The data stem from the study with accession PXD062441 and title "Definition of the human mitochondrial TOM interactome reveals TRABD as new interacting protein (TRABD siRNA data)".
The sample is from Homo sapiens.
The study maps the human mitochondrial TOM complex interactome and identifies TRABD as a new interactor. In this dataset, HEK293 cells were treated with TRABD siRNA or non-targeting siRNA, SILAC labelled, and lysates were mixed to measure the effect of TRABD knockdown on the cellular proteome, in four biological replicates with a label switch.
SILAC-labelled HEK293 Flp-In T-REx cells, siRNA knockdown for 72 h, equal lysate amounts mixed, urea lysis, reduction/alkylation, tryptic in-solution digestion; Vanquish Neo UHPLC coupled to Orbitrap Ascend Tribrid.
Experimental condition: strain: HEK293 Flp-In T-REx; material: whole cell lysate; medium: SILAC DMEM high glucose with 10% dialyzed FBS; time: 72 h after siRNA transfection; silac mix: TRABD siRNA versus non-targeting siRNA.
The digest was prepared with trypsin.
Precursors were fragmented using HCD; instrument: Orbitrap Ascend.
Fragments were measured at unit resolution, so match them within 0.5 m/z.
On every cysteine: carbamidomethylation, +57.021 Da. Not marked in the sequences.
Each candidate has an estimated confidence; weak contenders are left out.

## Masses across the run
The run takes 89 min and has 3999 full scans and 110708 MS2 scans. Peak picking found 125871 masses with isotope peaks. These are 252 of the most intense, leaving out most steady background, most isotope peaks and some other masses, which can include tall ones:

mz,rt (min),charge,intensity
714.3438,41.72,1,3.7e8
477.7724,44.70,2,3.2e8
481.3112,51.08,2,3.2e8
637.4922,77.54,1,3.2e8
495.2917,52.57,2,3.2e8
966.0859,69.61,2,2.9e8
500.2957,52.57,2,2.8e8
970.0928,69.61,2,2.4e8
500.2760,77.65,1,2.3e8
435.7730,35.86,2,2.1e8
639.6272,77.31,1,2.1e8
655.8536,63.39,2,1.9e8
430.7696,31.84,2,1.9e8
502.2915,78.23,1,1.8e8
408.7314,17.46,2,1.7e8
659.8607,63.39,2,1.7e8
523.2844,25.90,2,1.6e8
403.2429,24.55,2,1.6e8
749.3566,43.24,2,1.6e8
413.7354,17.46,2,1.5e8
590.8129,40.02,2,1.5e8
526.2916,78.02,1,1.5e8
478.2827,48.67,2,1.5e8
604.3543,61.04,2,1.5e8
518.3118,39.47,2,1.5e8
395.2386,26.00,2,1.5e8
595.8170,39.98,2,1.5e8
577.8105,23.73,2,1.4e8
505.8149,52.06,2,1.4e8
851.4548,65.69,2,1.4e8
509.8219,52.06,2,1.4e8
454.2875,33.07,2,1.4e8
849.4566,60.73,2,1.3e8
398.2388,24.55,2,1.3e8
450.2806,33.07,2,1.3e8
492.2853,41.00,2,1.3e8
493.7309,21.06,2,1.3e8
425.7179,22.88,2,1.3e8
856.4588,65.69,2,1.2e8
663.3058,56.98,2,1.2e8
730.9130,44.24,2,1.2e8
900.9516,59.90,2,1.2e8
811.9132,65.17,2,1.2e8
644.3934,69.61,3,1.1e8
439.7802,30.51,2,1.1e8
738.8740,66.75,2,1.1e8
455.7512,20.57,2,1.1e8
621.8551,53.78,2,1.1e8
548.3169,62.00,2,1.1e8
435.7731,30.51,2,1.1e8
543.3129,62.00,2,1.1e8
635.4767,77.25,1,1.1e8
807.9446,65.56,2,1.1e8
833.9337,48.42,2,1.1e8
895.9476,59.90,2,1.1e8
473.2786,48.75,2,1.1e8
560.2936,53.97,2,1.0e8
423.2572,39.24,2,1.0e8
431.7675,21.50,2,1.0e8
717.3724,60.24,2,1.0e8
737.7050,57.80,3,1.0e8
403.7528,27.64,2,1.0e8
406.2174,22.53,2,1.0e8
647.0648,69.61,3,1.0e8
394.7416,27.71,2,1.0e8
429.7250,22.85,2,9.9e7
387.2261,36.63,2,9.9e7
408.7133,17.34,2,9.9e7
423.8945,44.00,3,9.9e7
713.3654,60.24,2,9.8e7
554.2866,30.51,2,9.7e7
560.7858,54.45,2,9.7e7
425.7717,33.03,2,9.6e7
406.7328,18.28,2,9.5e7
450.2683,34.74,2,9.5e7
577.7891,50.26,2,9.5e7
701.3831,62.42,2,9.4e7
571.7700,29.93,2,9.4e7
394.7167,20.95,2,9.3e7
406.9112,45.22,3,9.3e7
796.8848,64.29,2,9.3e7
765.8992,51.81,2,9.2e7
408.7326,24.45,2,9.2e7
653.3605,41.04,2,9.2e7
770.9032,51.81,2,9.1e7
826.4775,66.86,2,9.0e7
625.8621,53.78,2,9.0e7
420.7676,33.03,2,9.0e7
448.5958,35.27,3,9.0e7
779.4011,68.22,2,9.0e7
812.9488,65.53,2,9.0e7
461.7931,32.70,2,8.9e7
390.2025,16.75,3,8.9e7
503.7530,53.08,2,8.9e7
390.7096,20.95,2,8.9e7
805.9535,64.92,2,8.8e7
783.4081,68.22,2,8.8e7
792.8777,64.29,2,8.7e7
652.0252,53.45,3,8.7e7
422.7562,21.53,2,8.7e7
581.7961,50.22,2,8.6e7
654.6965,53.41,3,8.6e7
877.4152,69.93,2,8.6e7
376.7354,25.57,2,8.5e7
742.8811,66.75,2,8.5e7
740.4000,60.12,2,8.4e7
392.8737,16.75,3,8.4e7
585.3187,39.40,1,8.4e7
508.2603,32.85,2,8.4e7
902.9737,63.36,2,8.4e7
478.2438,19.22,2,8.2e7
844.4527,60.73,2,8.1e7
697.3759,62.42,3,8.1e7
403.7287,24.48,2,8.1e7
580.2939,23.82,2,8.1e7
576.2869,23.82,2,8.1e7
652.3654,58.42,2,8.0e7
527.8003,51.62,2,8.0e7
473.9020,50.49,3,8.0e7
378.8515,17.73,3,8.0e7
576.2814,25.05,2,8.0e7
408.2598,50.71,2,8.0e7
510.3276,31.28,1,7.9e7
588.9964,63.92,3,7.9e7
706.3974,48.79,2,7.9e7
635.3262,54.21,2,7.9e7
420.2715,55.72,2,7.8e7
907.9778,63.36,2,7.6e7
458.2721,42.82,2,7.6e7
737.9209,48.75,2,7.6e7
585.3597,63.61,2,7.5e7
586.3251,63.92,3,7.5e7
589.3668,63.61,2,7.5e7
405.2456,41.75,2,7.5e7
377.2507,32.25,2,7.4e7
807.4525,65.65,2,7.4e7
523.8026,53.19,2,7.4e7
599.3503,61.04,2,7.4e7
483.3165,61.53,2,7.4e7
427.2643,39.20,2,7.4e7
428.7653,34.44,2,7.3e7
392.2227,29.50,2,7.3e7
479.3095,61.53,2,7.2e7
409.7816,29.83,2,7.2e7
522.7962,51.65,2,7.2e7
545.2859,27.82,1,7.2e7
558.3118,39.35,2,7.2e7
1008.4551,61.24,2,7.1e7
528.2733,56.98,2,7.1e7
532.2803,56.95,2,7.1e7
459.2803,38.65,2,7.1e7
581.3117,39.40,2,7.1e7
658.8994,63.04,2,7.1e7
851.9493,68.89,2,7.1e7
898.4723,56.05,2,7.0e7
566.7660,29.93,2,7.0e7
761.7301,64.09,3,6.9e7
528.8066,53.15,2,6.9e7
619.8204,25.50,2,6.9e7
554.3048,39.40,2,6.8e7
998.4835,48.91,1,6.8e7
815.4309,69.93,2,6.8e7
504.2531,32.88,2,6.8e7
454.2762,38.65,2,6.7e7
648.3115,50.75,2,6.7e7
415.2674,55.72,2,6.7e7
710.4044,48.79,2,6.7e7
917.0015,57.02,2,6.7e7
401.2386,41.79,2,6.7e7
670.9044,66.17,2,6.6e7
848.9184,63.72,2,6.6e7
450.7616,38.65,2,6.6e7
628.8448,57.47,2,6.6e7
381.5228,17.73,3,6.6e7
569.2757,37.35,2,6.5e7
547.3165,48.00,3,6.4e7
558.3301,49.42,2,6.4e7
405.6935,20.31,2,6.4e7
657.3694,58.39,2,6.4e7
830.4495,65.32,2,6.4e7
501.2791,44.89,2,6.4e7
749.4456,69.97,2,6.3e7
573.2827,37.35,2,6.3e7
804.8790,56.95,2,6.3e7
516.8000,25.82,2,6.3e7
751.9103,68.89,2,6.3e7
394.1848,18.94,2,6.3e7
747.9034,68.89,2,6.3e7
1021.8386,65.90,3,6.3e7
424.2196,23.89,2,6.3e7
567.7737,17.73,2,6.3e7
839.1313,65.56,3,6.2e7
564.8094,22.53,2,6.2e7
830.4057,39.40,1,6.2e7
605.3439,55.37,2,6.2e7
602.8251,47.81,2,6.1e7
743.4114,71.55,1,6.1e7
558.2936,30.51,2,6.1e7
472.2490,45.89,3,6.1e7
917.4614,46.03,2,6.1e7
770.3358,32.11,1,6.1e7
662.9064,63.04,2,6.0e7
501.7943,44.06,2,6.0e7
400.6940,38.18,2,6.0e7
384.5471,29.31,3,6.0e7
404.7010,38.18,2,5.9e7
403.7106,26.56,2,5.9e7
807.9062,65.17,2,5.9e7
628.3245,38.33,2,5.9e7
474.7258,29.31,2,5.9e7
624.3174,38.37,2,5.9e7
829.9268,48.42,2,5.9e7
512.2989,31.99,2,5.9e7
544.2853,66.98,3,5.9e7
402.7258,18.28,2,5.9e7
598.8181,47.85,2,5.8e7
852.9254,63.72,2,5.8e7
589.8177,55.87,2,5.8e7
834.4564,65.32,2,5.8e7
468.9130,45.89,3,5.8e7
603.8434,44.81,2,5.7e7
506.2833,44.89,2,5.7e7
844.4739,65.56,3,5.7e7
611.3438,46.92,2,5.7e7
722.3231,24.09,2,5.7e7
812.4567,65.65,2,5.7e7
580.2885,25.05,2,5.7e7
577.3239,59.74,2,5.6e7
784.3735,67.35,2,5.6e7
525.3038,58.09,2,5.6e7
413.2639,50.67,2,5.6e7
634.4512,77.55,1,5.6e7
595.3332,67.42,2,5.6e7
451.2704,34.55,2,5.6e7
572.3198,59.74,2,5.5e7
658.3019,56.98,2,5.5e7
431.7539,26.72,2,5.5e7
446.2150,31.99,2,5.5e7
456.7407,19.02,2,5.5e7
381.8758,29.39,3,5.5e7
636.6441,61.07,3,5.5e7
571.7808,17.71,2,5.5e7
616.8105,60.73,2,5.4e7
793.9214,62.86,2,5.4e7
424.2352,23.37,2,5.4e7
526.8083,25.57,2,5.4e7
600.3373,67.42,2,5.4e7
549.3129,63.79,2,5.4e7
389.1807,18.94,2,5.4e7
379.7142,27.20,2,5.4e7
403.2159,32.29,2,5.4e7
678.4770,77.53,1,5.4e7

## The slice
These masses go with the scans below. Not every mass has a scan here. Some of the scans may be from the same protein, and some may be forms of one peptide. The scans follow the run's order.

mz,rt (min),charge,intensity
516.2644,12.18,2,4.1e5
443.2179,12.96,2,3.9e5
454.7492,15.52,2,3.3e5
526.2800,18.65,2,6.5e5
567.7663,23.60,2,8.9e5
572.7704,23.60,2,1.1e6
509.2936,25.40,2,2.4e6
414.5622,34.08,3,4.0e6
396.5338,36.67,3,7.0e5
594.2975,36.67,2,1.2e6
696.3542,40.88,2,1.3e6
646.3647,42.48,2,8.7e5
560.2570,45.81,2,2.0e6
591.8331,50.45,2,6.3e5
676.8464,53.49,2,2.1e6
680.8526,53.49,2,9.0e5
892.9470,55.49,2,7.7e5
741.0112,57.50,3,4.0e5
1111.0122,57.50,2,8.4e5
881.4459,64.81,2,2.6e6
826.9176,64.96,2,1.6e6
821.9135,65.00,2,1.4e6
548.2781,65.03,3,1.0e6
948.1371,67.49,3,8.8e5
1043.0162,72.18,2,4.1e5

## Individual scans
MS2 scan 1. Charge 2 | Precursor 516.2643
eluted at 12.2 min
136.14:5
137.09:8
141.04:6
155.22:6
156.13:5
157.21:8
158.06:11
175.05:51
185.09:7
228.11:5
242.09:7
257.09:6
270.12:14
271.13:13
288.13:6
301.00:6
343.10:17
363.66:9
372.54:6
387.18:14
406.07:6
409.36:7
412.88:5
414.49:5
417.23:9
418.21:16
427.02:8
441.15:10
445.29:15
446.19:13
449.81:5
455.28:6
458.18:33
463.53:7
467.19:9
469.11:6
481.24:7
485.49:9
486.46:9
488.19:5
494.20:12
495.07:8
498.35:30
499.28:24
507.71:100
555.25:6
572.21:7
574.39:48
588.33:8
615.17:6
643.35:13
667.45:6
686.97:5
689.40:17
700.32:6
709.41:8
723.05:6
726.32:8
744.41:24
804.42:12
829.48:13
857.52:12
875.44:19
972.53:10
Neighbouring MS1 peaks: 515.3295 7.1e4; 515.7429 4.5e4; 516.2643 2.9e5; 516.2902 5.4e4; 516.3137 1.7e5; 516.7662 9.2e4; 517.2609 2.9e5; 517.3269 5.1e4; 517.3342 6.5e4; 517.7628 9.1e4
Suggested sequence: RADDNATIR
Reliability: 0.99
Matched peaks: {"157.21": "y1-H2O+", "158.06": "y1-NH3+", "175.05": "y1+", "228.11": "b2+", "343.10": "b3+", "441.15": "b4-NH3+", "458.18": "b4+", "507.71": "precursor-H2O++", "555.25": "b5-NH3+", "572.21": "b5+", "574.39": "y5+", "643.35": "b6+", "689.40": "y6+", "726.32": "b7-H2O+", "744.41": "b7+", "804.42": "y7+", "829.48": "a8+", "857.52": "b8+", "875.44": "y8+"}

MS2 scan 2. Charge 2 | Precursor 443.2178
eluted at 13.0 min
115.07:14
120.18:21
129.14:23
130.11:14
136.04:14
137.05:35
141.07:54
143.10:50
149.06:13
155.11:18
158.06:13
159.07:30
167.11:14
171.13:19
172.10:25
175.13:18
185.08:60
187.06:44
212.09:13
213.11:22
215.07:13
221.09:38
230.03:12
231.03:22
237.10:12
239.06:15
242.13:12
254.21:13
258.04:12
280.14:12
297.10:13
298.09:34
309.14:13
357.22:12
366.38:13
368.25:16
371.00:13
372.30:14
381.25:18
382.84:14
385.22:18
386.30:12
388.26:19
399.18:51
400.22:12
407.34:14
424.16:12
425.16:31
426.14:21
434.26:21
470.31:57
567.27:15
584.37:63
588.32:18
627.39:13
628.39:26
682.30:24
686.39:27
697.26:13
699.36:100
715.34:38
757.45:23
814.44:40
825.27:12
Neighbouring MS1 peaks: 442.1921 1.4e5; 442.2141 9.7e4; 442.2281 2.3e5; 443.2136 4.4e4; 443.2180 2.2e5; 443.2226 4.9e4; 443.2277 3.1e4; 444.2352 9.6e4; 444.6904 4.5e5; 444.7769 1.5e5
Suggested sequence: ADDNATIR[Label:13C(6)15N(4)]
Reliability: 0.99
Matched peaks: {"159.07": "a2+", "167.11": "y1-H2O+", "185.08": "y1+", "187.06": "b2+", "298.09": "y2+", "381.25": "y3-H2O+", "399.18": "y3+", "400.22": "y3+ iso1", "434.26": "precursor-H2O++", "470.31": "y4+", "567.27": "y5-NH3+", "584.37": "y5+", "588.32": "b6+", "682.30": "y6-NH3+", "699.36": "y6+", "814.44": "y7+"}

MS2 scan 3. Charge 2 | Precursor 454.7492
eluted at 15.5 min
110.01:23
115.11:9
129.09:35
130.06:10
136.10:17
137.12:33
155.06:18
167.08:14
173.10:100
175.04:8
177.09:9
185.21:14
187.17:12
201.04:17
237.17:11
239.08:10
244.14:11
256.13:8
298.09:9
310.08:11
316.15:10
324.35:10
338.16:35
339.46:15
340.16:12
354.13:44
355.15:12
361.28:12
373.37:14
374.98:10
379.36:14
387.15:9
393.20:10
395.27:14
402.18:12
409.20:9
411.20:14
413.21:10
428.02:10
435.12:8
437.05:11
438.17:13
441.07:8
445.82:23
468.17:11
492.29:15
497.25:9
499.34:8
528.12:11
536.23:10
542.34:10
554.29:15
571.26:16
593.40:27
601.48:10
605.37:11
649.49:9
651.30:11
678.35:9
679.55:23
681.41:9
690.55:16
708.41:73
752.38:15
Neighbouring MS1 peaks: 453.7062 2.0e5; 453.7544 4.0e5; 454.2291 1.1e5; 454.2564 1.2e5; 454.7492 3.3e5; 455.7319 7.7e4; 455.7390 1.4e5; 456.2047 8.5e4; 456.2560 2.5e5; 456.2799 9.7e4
Suggested sequence: SLDTHVTK[Label:13C(6)15N(2)]
Reliability: 0.99
Matched peaks: {"110.01": "imm(H)", "137.12": "y1-H2O+", "155.06": "y1+", "173.10": "a2+", "201.04": "b2+", "256.13": "y2+", "298.09": "b3-H2O+", "316.15": "b3+", "445.82": "precursor-H2O++", "492.29": "y4+", "536.23": "b5-H2O+", "554.29": "b5+", "593.40": "y5+", "708.41": "y6+"}

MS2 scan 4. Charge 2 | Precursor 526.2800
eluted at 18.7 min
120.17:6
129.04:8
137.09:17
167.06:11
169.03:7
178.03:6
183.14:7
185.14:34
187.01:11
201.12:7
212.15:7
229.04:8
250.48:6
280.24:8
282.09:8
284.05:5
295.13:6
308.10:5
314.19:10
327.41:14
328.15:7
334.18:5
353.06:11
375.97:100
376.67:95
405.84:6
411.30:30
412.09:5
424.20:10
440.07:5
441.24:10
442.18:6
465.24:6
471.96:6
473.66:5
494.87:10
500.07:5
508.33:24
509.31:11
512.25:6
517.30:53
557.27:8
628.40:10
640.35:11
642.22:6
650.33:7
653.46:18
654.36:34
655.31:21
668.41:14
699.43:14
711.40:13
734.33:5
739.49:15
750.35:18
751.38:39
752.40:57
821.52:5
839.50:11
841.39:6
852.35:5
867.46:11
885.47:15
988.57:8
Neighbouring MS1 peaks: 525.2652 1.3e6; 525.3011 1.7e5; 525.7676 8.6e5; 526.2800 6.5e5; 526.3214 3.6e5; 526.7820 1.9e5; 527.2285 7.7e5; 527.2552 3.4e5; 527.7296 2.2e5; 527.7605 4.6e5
Suggested sequence: R[Label:13C(6)15N(4)]GEAPFAQR[Label:13C(6)15N(4)]
Reliability: 0.99
Matched peaks: {"120.17": "imm(F)", "167.06": "y1-H2O+", "185.14": "y1+", "295.13": "y2-H2O+", "424.20": "b4+", "517.30": "precursor-H2O++", "628.40": "y5+", "640.35": "a6+", "650.33": "b6-H2O+", "668.41": "b6+", "699.43": "y6+", "711.40": "a7+", "739.49": "b7+", "839.50": "a8+", "867.46": "b8+", "885.47": "y8+"}

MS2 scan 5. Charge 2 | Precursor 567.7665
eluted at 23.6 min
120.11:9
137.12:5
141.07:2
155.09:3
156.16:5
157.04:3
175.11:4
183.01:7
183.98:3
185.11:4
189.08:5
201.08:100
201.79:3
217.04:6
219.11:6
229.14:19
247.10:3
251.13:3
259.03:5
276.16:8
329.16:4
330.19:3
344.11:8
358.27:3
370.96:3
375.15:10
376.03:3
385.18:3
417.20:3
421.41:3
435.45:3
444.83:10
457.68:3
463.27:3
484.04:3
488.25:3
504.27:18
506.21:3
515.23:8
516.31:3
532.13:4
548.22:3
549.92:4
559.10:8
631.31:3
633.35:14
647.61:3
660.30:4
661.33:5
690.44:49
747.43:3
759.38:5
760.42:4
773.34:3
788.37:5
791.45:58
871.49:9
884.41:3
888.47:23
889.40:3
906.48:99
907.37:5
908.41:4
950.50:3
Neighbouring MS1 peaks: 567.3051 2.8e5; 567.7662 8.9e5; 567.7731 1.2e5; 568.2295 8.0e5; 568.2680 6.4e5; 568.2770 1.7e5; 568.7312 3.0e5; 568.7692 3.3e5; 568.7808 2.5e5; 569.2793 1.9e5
Suggested sequence: DLDTGEEVTR
Reliability: 0.99
Matched peaks: {"175.11": "y1+", "201.08": "a2+", "229.14": "b2+", "276.16": "y2+", "344.11": "b3+", "358.27": "y3-NH3+", "375.15": "y3+", "376.03": "y3+ iso1", "417.20": "a4+", "444.83": "y8-H2O++", "504.27": "y4+", "559.10": "precursor-H2O++", "631.31": "b6+", "633.35": "y5+", "690.44": "y6+", "773.34": "y7-H2O+", "791.45": "y7+", "888.47": "y8-H2O+", "906.48": "y8+", "907.37": "y8+ iso1"}

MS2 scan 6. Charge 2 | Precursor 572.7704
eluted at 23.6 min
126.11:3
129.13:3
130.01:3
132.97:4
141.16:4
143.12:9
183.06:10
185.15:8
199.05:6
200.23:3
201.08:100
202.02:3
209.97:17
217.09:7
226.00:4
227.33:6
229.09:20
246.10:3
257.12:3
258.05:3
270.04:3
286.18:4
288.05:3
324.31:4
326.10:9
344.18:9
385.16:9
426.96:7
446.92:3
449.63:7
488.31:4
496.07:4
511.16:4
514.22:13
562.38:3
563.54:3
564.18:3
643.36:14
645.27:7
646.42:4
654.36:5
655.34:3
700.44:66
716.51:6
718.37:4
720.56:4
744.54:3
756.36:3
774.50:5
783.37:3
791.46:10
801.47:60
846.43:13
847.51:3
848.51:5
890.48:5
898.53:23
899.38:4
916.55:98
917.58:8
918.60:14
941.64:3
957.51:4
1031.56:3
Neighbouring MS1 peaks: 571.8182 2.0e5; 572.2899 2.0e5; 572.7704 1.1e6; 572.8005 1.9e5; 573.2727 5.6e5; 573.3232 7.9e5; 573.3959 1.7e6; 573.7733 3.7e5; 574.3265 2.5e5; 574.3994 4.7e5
Compared with scan 5, the neutral mass is about 10.01 Da heavier. Recurring here: that scan's b2+ and b3+. Moved by the same mass: scan 5's y1+ to 185.15, y2+ to 286.18, y3+ to 385.16, y4+ to 514.22, y5+ to 643.36.
Suggested sequence: DLDTGEEVTR[Label:13C(6)15N(4)]
Reliability: 0.99
Matched peaks: {"185.15": "y1+", "201.08": "a2+", "229.09": "b2+", "286.18": "y2+", "326.10": "b3-H2O+", "344.18": "b3+", "385.16": "y3+", "514.22": "y4+", "643.36": "y5+", "700.44": "y6+", "783.37": "y7-H2O+", "801.47": "y7+", "898.53": "y8-H2O+", "916.55": "y8+", "917.58": "y8+ iso1"}

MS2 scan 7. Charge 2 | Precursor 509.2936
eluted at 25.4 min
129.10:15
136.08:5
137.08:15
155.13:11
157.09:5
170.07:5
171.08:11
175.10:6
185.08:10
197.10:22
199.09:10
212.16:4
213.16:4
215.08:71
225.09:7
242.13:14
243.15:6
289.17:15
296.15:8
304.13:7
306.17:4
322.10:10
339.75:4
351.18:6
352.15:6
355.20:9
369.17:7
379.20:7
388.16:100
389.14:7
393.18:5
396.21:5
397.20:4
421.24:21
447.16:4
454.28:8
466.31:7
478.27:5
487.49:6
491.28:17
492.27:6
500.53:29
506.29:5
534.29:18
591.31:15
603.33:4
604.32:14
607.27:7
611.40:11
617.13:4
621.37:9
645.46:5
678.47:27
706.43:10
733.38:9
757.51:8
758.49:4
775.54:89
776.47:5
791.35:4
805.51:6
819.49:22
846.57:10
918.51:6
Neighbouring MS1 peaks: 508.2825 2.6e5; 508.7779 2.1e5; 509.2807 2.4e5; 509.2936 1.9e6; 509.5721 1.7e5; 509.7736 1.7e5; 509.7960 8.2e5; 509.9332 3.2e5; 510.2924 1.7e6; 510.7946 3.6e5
Suggested sequence: EIPSHVLSK[Label:13C(6)15N(2)]
Reliability: 0.99
Matched peaks: {"137.08": "y1-H2O+", "155.13": "y1+", "215.08": "a2+", "242.13": "y2+", "296.15": "y5++", "322.10": "b3-H2O+", "339.75": "y6++", "355.20": "y3+", "388.16": "y7++", "454.28": "y4+", "500.53": "precursor-H2O++", "591.31": "y5+", "645.46": "b6-H2O+", "678.47": "y6+", "757.51": "y7-H2O+", "775.54": "y7+"}

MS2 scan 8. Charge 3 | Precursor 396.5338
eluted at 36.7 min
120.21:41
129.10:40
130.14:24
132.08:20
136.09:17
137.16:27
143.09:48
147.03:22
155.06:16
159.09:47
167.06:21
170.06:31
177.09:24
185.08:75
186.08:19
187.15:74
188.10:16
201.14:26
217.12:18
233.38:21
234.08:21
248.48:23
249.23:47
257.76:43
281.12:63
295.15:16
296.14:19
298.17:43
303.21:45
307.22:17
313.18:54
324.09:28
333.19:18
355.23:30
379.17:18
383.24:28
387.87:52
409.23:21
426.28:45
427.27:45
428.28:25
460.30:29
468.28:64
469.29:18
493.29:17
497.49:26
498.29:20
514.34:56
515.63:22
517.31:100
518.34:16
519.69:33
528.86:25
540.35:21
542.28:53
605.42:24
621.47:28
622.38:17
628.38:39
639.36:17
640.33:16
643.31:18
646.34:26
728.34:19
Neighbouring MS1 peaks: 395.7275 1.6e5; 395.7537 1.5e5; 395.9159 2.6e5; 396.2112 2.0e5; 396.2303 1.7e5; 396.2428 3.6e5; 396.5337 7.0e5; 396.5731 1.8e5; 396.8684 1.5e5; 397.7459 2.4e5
Suggested sequence: MR[Label:13C(6)15N(4)]PFEGFQR[Label:13C(6)15N(4)]
Reliability: 0.99
Matched peaks: {"120.21": "imm(F)", "185.08": "y1+", "295.15": "y2-H2O+", "296.14": "y2-NH3+", "298.17": "b2+", "313.18": "y2+", "460.30": "y3+", "493.29": "b8-H2O++", "517.31": "y4+", "518.34": "y4+ iso1", "528.86": "y8++", "542.28": "b4+", "646.34": "y5+", "728.34": "b6+"}

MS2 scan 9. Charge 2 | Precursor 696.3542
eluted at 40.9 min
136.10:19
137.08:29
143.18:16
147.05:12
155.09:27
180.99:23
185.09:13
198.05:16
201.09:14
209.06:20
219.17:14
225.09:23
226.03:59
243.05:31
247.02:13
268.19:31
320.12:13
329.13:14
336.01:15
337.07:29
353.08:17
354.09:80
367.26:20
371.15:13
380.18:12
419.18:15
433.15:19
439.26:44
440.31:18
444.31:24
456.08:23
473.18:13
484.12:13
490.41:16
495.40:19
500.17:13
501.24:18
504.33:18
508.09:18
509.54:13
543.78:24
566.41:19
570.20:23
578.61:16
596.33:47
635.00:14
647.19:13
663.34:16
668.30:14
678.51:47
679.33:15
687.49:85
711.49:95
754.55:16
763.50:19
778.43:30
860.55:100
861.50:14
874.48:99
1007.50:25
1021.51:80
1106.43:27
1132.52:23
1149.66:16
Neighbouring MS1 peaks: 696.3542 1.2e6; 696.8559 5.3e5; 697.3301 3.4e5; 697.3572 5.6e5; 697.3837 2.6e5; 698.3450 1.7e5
Suggested sequence: QNQFYDTQVIK[Label:13C(6)15N(2)]
Reliability: 0.99
Matched peaks: {"136.10": "imm(Y)", "137.08": "y1-H2O+", "155.09": "y1+", "225.09": "b2-H2O+", "226.03": "b2-NH3+", "243.05": "b2+", "268.19": "y2+", "353.08": "b3-H2O+", "354.09": "b3-NH3+", "367.26": "y3+", "371.15": "b3+", "495.40": "y4+", "500.17": "b4-H2O+", "501.24": "b4-NH3+", "596.33": "y5+", "663.34": "b5-H2O+", "687.49": "precursor-H2O++", "711.49": "y6+", "874.48": "y7+", "1021.51": "y8+", "1106.43": "b9-H2O+", "1132.52": "y9-NH3+", "1149.66": "y9+"}

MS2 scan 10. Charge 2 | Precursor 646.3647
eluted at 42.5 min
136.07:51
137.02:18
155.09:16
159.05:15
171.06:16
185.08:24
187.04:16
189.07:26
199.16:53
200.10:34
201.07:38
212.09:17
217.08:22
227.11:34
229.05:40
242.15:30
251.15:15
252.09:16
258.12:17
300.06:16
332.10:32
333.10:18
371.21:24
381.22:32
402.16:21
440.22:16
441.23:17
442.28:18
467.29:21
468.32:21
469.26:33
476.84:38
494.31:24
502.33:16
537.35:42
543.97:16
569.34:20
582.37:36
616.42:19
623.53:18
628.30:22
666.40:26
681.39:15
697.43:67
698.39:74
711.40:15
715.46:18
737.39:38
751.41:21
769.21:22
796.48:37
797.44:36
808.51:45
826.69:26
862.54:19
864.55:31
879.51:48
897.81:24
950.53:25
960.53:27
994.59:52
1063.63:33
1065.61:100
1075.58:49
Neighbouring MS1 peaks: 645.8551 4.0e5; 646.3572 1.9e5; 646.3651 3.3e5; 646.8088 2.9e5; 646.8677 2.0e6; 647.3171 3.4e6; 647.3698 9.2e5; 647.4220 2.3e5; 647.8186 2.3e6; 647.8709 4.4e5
Suggested sequence: ILADAAAEGVPVR[Label:13C(6)15N(4)]
Reliability: 0.99
Matched peaks: {"185.08": "y1+", "199.16": "a2+", "227.11": "b2+", "381.22": "y3+", "440.22": "y9++", "537.35": "y5+", "666.40": "y6+", "737.39": "y7+", "808.51": "y8+", "879.51": "y9+", "994.59": "y10+", "1065.61": "y11+"}

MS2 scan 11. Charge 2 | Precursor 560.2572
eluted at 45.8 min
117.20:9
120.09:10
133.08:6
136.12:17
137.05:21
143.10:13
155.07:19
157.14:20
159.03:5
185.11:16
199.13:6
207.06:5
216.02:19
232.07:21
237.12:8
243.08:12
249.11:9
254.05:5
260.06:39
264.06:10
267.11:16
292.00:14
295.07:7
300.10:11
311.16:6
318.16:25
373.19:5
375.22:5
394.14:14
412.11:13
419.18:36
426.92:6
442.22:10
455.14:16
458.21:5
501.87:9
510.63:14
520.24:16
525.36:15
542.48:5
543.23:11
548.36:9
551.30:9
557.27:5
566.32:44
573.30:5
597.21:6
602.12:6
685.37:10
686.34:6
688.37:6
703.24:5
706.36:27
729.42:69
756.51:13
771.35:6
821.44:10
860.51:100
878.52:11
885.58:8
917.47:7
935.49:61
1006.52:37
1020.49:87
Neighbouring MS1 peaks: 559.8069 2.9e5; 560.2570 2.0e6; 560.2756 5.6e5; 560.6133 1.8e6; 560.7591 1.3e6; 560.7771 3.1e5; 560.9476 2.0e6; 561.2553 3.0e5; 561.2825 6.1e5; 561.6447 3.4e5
Suggested sequence: VCMYFTYK[Label:13C(6)15N(2)]
Reliability: 0.99
Matched peaks: {"120.09": "imm(F)", "136.12": "imm(Y)", "137.05": "y1-H2O+", "155.07": "y1+", "232.07": "a2+", "260.06": "b2+", "300.10": "y2-H2O+", "318.16": "y2+", "373.19": "b3-H2O+", "419.18": "y3+", "510.63": "y7++", "548.36": "y4-H2O+", "551.30": "precursor-H2O++", "566.32": "y4+", "729.42": "y5+", "860.51": "y6+", "1020.49": "y7+"}

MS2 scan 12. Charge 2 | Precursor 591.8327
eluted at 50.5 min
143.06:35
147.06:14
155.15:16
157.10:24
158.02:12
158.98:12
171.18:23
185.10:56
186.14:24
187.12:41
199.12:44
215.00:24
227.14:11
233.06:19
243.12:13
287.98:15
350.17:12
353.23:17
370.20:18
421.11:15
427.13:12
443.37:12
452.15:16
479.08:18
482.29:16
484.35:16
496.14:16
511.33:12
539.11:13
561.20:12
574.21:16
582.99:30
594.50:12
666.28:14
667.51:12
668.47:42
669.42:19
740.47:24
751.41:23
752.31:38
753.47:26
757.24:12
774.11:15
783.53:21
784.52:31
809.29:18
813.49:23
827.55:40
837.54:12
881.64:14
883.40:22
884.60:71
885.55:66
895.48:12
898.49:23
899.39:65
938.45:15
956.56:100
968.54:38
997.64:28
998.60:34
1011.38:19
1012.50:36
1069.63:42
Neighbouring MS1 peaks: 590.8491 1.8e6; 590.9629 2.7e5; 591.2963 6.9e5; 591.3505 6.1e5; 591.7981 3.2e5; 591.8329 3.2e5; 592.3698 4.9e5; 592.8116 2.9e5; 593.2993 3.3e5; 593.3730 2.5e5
Suggested sequence: LIESAEELIR[Label:13C(6)15N(4)]
Reliability: 0.99
Matched peaks: {"185.10": "y1+", "199.12": "a2+", "227.14": "b2+", "443.37": "b4+", "479.08": "y8++", "582.99": "precursor-H2O++", "669.42": "y5+", "740.47": "y6+", "827.55": "y7+", "956.56": "y8+", "998.60": "b9+", "1069.63": "y9+"}

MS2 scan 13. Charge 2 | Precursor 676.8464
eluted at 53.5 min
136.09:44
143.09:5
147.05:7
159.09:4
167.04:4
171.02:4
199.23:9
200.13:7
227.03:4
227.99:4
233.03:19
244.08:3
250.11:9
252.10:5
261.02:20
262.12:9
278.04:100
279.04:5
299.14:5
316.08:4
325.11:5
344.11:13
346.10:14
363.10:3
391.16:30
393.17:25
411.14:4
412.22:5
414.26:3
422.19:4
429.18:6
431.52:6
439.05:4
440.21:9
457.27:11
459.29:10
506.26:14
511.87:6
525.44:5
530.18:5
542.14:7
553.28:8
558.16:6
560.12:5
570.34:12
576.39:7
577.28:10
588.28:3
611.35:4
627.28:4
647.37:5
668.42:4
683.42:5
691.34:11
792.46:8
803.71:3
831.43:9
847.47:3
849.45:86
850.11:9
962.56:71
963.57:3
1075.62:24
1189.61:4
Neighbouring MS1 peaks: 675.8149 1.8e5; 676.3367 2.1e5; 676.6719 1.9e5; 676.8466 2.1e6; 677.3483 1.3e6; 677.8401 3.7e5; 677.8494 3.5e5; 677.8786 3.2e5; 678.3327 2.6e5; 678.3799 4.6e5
Suggested sequence: YNILGTNAIMDK
Reliability: 0.99
Matched peaks: {"147.05": "y1+", "244.08": "y2-H2O+", "250.11": "a2+", "261.02": "b2-NH3+", "262.12": "y2+", "278.04": "b2+", "346.10": "y6++", "363.10": "a3+", "391.16": "b3+", "393.17": "y3+", "506.26": "y4+", "577.28": "y5+", "691.34": "y6+", "792.46": "y7+", "831.43": "y8-H2O+", "847.47": "b8+", "849.45": "y8+", "962.56": "y9+", "963.57": "y9+ iso1", "1075.62": "y10+"}

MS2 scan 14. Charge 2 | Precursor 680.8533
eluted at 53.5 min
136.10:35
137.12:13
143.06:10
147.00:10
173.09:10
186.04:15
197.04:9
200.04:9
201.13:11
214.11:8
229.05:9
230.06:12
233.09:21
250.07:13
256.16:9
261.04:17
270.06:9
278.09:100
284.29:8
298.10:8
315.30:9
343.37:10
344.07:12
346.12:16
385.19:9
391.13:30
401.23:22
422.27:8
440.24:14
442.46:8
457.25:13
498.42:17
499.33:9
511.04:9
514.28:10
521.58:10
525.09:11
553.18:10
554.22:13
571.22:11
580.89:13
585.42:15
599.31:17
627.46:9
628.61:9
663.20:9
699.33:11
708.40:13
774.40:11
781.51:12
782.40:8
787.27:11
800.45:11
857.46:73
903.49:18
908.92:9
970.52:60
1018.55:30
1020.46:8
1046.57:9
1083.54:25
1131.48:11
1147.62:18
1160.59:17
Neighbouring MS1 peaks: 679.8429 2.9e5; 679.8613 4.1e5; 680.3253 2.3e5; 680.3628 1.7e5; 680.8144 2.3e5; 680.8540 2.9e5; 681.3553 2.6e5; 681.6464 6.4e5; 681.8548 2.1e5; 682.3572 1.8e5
Against scan 13, the neutral mass is about 8.01 Da heavier. Shared peaks include scan 13's b2+ and b3+. Moved by the same mass: that scan's y2+ to 270.06, y3+ to 401.23, y4+ to 514.28, y5+ to 585.42, y6+ to 699.33.
Suggested sequence: YNILGTNAIMDK[Label:13C(6)15N(2)]
Reliability: 0.99
Matched peaks: {"250.07": "a2+", "261.04": "b2-NH3+", "270.06": "y2+", "278.09": "b2+", "391.13": "b3+", "401.23": "y3+", "514.28": "y4+", "585.42": "y5+", "599.31": "y11++", "699.33": "y6+", "800.45": "y7+", "857.46": "y8+", "970.52": "y9+", "1083.54": "y10+"}

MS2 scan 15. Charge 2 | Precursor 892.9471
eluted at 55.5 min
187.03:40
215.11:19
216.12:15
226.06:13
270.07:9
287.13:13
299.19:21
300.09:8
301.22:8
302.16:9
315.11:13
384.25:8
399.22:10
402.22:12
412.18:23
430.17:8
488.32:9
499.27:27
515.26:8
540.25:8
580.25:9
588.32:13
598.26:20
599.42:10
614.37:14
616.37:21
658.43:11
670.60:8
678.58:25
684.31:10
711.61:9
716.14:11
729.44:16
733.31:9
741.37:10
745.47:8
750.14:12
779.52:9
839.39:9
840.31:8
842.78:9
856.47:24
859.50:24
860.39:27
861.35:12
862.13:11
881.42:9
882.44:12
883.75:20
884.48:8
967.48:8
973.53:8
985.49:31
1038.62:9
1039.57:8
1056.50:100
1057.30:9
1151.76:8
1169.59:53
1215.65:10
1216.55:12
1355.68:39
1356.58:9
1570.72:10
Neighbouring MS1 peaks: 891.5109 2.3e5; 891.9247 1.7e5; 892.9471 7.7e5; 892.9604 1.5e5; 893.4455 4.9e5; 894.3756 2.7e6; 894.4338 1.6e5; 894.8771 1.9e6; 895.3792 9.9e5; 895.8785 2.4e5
Suggested sequence: TLSQWIAENQDSLGSK[Label:13C(6)15N(2)]
Reliability: 0.99
Matched peaks: {"187.03": "a2+", "215.11": "b2+", "299.19": "y3+", "302.16": "b3+", "402.22": "a4+", "412.18": "y4+ or b4-H2O+", "430.17": "b4+", "499.27": "y5+", "588.32": "a5+", "598.26": "b5-H2O+", "599.42": "b5-H2O+ iso1", "614.37": "y6+", "616.37": "b5+", "678.58": "y12++", "729.44": "b6+", "839.39": "y8-NH3+", "856.47": "y8+", "967.48": "y9-H2O+", "985.49": "y9+", "1056.50": "y10+", "1057.30": "y10+ iso1", "1169.59": "y11+", "1355.68": "y12+", "1570.72": "y14+"}

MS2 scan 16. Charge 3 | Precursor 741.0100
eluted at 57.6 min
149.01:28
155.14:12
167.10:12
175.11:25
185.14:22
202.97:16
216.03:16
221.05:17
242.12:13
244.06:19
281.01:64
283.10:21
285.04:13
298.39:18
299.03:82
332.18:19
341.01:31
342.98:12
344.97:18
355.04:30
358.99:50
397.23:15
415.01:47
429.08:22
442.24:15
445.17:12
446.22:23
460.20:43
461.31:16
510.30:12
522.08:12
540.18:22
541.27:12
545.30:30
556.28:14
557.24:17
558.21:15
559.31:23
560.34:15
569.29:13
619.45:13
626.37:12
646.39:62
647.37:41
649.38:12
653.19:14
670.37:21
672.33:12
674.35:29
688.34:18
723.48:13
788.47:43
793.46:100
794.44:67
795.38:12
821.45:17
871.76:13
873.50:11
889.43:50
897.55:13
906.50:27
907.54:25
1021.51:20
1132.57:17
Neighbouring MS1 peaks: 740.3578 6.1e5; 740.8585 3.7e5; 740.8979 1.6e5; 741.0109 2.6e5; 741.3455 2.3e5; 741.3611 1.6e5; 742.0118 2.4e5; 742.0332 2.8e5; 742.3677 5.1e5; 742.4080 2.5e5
Suggested sequence: AMLSGPGQFAENETNEVNFR[Label:13C(6)15N(4)]
Reliability: 0.99
Matched peaks: {"167.10": "y1-H2O+ or y2++", "175.11": "a2+", "185.14": "y1+", "332.18": "y2+", "442.24": "b5-H2O+", "446.22": "y3+", "460.20": "b5+", "461.31": "b5+ iso1", "545.30": "y4+", "557.24": "b6+", "674.35": "y5+", "788.47": "y6+", "889.43": "y7+ or b9+", "1132.57": "y9+"}

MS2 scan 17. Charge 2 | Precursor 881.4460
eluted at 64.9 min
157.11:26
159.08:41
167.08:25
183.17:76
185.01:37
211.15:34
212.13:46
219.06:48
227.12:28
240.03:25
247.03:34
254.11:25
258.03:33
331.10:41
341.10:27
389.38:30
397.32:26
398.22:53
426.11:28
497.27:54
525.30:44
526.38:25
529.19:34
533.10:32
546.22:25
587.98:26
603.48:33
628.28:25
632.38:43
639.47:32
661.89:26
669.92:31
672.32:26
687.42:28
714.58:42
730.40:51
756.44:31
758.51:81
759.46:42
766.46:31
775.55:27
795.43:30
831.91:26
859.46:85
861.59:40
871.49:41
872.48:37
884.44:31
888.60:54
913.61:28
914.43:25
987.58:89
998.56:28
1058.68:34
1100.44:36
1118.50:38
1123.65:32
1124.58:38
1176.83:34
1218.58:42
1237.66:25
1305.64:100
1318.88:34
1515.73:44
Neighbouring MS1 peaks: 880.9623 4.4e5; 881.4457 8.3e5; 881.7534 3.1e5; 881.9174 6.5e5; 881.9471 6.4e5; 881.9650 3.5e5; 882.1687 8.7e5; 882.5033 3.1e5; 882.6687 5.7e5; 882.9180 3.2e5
Suggested sequence: VFPLSCAVQQYAWGK[Label:13C(6)15N(2)]
Reliability: 0.99
Matched peaks: {"159.08": "imm(W)", "212.13": "y2+", "219.06": "a2+", "247.03": "b2+", "398.22": "y3+", "632.38": "y5+", "758.51": "y13++", "775.55": "b7+", "831.91": "y14++", "888.60": "y7+", "987.58": "y8+", "1058.68": "y9+", "1218.58": "y10+", "1305.64": "y11+", "1515.73": "y13+"}

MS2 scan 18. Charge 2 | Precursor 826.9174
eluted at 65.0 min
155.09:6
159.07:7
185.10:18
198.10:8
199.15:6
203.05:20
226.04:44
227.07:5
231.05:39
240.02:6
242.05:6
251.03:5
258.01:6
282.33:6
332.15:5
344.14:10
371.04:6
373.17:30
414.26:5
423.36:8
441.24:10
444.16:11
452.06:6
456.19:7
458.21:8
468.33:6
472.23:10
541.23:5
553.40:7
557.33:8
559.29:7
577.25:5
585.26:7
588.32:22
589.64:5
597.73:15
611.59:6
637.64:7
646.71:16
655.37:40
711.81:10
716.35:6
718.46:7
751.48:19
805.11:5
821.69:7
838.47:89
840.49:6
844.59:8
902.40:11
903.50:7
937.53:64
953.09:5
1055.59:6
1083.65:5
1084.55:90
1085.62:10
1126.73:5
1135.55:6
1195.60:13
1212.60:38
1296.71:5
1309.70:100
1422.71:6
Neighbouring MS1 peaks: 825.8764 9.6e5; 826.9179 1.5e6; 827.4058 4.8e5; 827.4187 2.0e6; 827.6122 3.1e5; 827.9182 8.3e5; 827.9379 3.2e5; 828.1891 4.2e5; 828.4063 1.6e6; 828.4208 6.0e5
Suggested sequence: TELPQFVSYFQQR[Label:13C(6)15N(4)]
Reliability: 0.99
Matched peaks: {"185.10": "y1+", "203.05": "a2+", "231.05": "b2+", "344.14": "b3+", "441.24": "b4+ or y3+", "541.23": "a5+", "588.32": "y4+", "597.73": "y9-H2O++", "655.37": "y10++", "711.81": "y11++", "716.35": "b6+", "751.48": "y5+", "838.47": "y6+", "902.40": "b8+", "903.50": "b8+ iso1", "937.53": "y7+", "1084.55": "y8+", "1085.62": "y8+ iso1", "1195.60": "b10-NH3+ or y9-NH3+", "1212.60": "y9+", "1309.70": "y10+", "1422.71": "y11+"}

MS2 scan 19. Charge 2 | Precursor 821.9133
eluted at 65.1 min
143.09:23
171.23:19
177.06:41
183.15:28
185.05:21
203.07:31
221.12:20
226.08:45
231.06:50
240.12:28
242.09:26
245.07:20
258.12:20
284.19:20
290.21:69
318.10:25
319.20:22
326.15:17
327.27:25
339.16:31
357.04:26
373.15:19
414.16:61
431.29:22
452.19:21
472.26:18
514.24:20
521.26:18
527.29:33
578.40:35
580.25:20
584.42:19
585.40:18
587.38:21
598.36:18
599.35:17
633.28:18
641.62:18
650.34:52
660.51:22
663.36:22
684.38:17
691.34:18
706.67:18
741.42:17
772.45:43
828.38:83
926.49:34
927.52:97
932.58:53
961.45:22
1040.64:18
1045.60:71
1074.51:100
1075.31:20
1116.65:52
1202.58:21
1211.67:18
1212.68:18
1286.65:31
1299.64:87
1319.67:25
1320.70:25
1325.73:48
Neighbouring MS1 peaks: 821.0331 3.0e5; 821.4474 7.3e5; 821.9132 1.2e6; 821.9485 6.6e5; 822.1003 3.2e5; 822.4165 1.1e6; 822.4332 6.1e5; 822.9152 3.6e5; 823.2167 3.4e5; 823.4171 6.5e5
Compared with scan 18, this peptide measures about 10.01 Da lighter. Recurring here: scan 18's b2+. Shifted by that mass: scan 18's y4+ to 578.40, y5+ to 741.42, y6+ to 828.38, y7+ to 927.52, y8+ to 1074.51.
Suggested sequence: TELPQFVSYFQQR
Reliability: 0.99
Matched peaks: {"203.07": "a2+", "231.06": "b2+", "326.15": "b3-H2O+", "431.29": "y3+", "578.40": "y4+", "650.34": "y10++", "741.42": "y5+", "828.38": "y6+", "927.52": "y7+", "1074.51": "y8+", "1075.31": "y8+ iso1", "1202.58": "y9+", "1212.68": "b10+", "1299.64": "y10+"}

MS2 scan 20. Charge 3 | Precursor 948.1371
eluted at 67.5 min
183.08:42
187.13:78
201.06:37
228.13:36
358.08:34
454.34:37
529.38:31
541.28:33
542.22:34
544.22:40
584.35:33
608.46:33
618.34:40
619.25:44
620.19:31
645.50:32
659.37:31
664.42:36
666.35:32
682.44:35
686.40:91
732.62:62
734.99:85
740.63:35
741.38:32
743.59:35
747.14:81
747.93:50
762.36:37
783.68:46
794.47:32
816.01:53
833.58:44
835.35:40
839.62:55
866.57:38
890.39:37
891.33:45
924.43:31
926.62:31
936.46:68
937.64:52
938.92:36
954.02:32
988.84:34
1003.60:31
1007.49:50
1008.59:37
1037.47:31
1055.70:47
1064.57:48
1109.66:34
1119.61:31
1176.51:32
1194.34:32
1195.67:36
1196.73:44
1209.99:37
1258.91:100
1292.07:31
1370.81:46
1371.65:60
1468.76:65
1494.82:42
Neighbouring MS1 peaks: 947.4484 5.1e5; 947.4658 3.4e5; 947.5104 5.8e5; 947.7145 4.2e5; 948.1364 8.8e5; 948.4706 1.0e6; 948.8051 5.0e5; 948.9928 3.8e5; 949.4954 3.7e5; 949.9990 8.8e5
Suggested sequence: AFTELFQVACAK[Label:13C(6)15N(2)]PPPLGLCDYPSSR[Label:13C(6)15N(4)]
Reliability: 0.75
Could also be: something unlisted 0.25
Matched peaks: {"201.06": "b2-H2O+", "544.22": "b5-H2O+", "619.25": "y5+", "686.40": "y12++", "734.99": "y13++", "833.58": "b15++", "936.46": "b8+", "954.02": "y17++", "1003.60": "y18++", "1007.49": "y8+ or b9+", "1064.57": "y9+", "1194.34": "b21++", "1371.65": "y12+", "1468.76": "y13+"}

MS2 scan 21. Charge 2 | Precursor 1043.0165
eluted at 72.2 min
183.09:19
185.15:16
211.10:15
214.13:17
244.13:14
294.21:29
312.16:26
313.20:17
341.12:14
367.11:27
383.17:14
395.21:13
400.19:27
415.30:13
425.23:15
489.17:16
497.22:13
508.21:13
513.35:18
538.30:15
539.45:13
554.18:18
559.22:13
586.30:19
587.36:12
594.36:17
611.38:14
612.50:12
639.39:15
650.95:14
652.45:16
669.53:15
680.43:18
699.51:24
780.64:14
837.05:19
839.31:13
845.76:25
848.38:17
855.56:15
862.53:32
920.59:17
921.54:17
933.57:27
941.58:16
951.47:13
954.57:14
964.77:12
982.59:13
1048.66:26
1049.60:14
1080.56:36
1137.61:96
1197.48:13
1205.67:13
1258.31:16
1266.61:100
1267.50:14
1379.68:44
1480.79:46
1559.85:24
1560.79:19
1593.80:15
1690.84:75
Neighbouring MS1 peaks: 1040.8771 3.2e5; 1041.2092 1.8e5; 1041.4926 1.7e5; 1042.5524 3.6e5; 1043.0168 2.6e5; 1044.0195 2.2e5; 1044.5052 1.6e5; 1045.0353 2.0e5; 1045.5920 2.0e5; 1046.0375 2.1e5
Suggested sequence: SSGYPLTIEGFAYLWSGAR[Label:13C(6)15N(4)]
Reliability: 0.99
Matched peaks: {"185.15": "y1+", "214.13": "b3-H2O+", "313.20": "y3+", "367.11": "a4+", "383.17": "y4-NH3+", "395.21": "b4+", "400.19": "y4+", "586.30": "y5+", "699.51": "y6+", "862.53": "y7+", "933.57": "y8+", "1080.56": "y9+", "1137.61": "y10+", "1205.67": "b12-H2O+", "1266.61": "y11+", "1267.50": "y11+ iso1", "1379.68": "y12+", "1480.79": "y13+", "1593.80": "y14+", "1690.84": "y15+"}

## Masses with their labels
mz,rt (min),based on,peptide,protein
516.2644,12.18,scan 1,RADDNATIR,EIF3G
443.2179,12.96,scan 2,ADDNATIR[Label:13C(6)15N(4)],EIF3G
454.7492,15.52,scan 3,SLDTHVTK[Label:13C(6)15N(2)],TTLL12
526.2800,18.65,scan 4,R[Label:13C(6)15N(4)]GEAPFAQR[Label:13C(6)15N(4)],COA3
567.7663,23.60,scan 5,DLDTGEEVTR,TTLL12
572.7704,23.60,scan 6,DLDTGEEVTR[Label:13C(6)15N(4)],TTLL12
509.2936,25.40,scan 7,EIPSHVLSK[Label:13C(6)15N(2)],ELOC
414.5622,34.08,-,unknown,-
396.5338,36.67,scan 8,MR[Label:13C(6)15N(4)]PFEGFQR[Label:13C(6)15N(4)],HNRNPUL1
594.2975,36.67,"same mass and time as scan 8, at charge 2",MR[Label:13C(6)15N(4)]PFEGFQR[Label:13C(6)15N(4)],HNRNPUL1
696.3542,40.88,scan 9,QNQFYDTQVIK[Label:13C(6)15N(2)],HNRNPUL1
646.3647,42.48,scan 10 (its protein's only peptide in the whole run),ILADAAAEGVPVR[Label:13C(6)15N(4)],YIF1B (rests on one peptide)
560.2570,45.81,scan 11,VCMYFTYK[Label:13C(6)15N(2)],ELOC
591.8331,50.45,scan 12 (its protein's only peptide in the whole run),LIESAEELIR[Label:13C(6)15N(4)],DNAJC3 (rests on one peptide)
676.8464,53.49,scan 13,YNILGTNAIMDK,HNRNPUL1
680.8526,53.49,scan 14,YNILGTNAIMDK[Label:13C(6)15N(2)],HNRNPUL1
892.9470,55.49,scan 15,TLSQWIAENQDSLGSK[Label:13C(6)15N(2)],MPI
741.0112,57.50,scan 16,AMLSGPGQFAENETNEVNFR[Label:13C(6)15N(4)],ELOC
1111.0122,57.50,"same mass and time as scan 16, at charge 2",AMLSGPGQFAENETNEVNFR[Label:13C(6)15N(4)],ELOC
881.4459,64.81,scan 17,VFPLSCAVQQYAWGK[Label:13C(6)15N(2)],MPI
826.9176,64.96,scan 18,TELPQFVSYFQQR[Label:13C(6)15N(4)],TTLL12
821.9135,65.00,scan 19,TELPQFVSYFQQR,TTLL12
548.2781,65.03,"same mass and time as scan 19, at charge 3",TELPQFVSYFQQR,TTLL12
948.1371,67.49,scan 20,AFTELFQVACAK[Label:13C(6)15N(2)]PPPLGLCDYPSSR[Label:13C(6)15N(4)] (uncertain),"TTLL12, if the peptide is right"
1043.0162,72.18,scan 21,SSGYPLTIEGFAYLWSGAR[Label:13C(6)15N(4)],HNRNPUL1

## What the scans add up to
- Scans 1 and 2: 2 peptides of Eukaryotic translation initiation factor 3 subunit G (EIF3G, O75821). These scans cover residues 234-242 of its 320 residues.
- Scans 3, 5, 6, 18 and 19: 3 peptides of Tubulin--tyrosine ligase-like protein 12 (TTLL12, Q14166). These scans cover residues 231-240, 395-407 and 426-433 of its 644 residues. Scan 20 may belong here too.
- Scans 7, 11 and 16: 3 peptides of Elongin-C (ELOC, Q15369). These scans cover residues 44-80 of its 112 residues.
- Scans 8, 9, 13, 14 and 21: 4 peptides of Heterogeneous nuclear ribonucleoprotein U-like protein 1 (HNRNPUL1, Q9BUJ2). These scans cover residues 107-117, 229-247, 450-461 and 518-526 of its 856 residues.
- Scans 15 and 17: 2 peptides of Mannose-6-phosphate isomerase (MPI, P34949). These scans cover residues 6-20 and 70-85 of its 423 residues.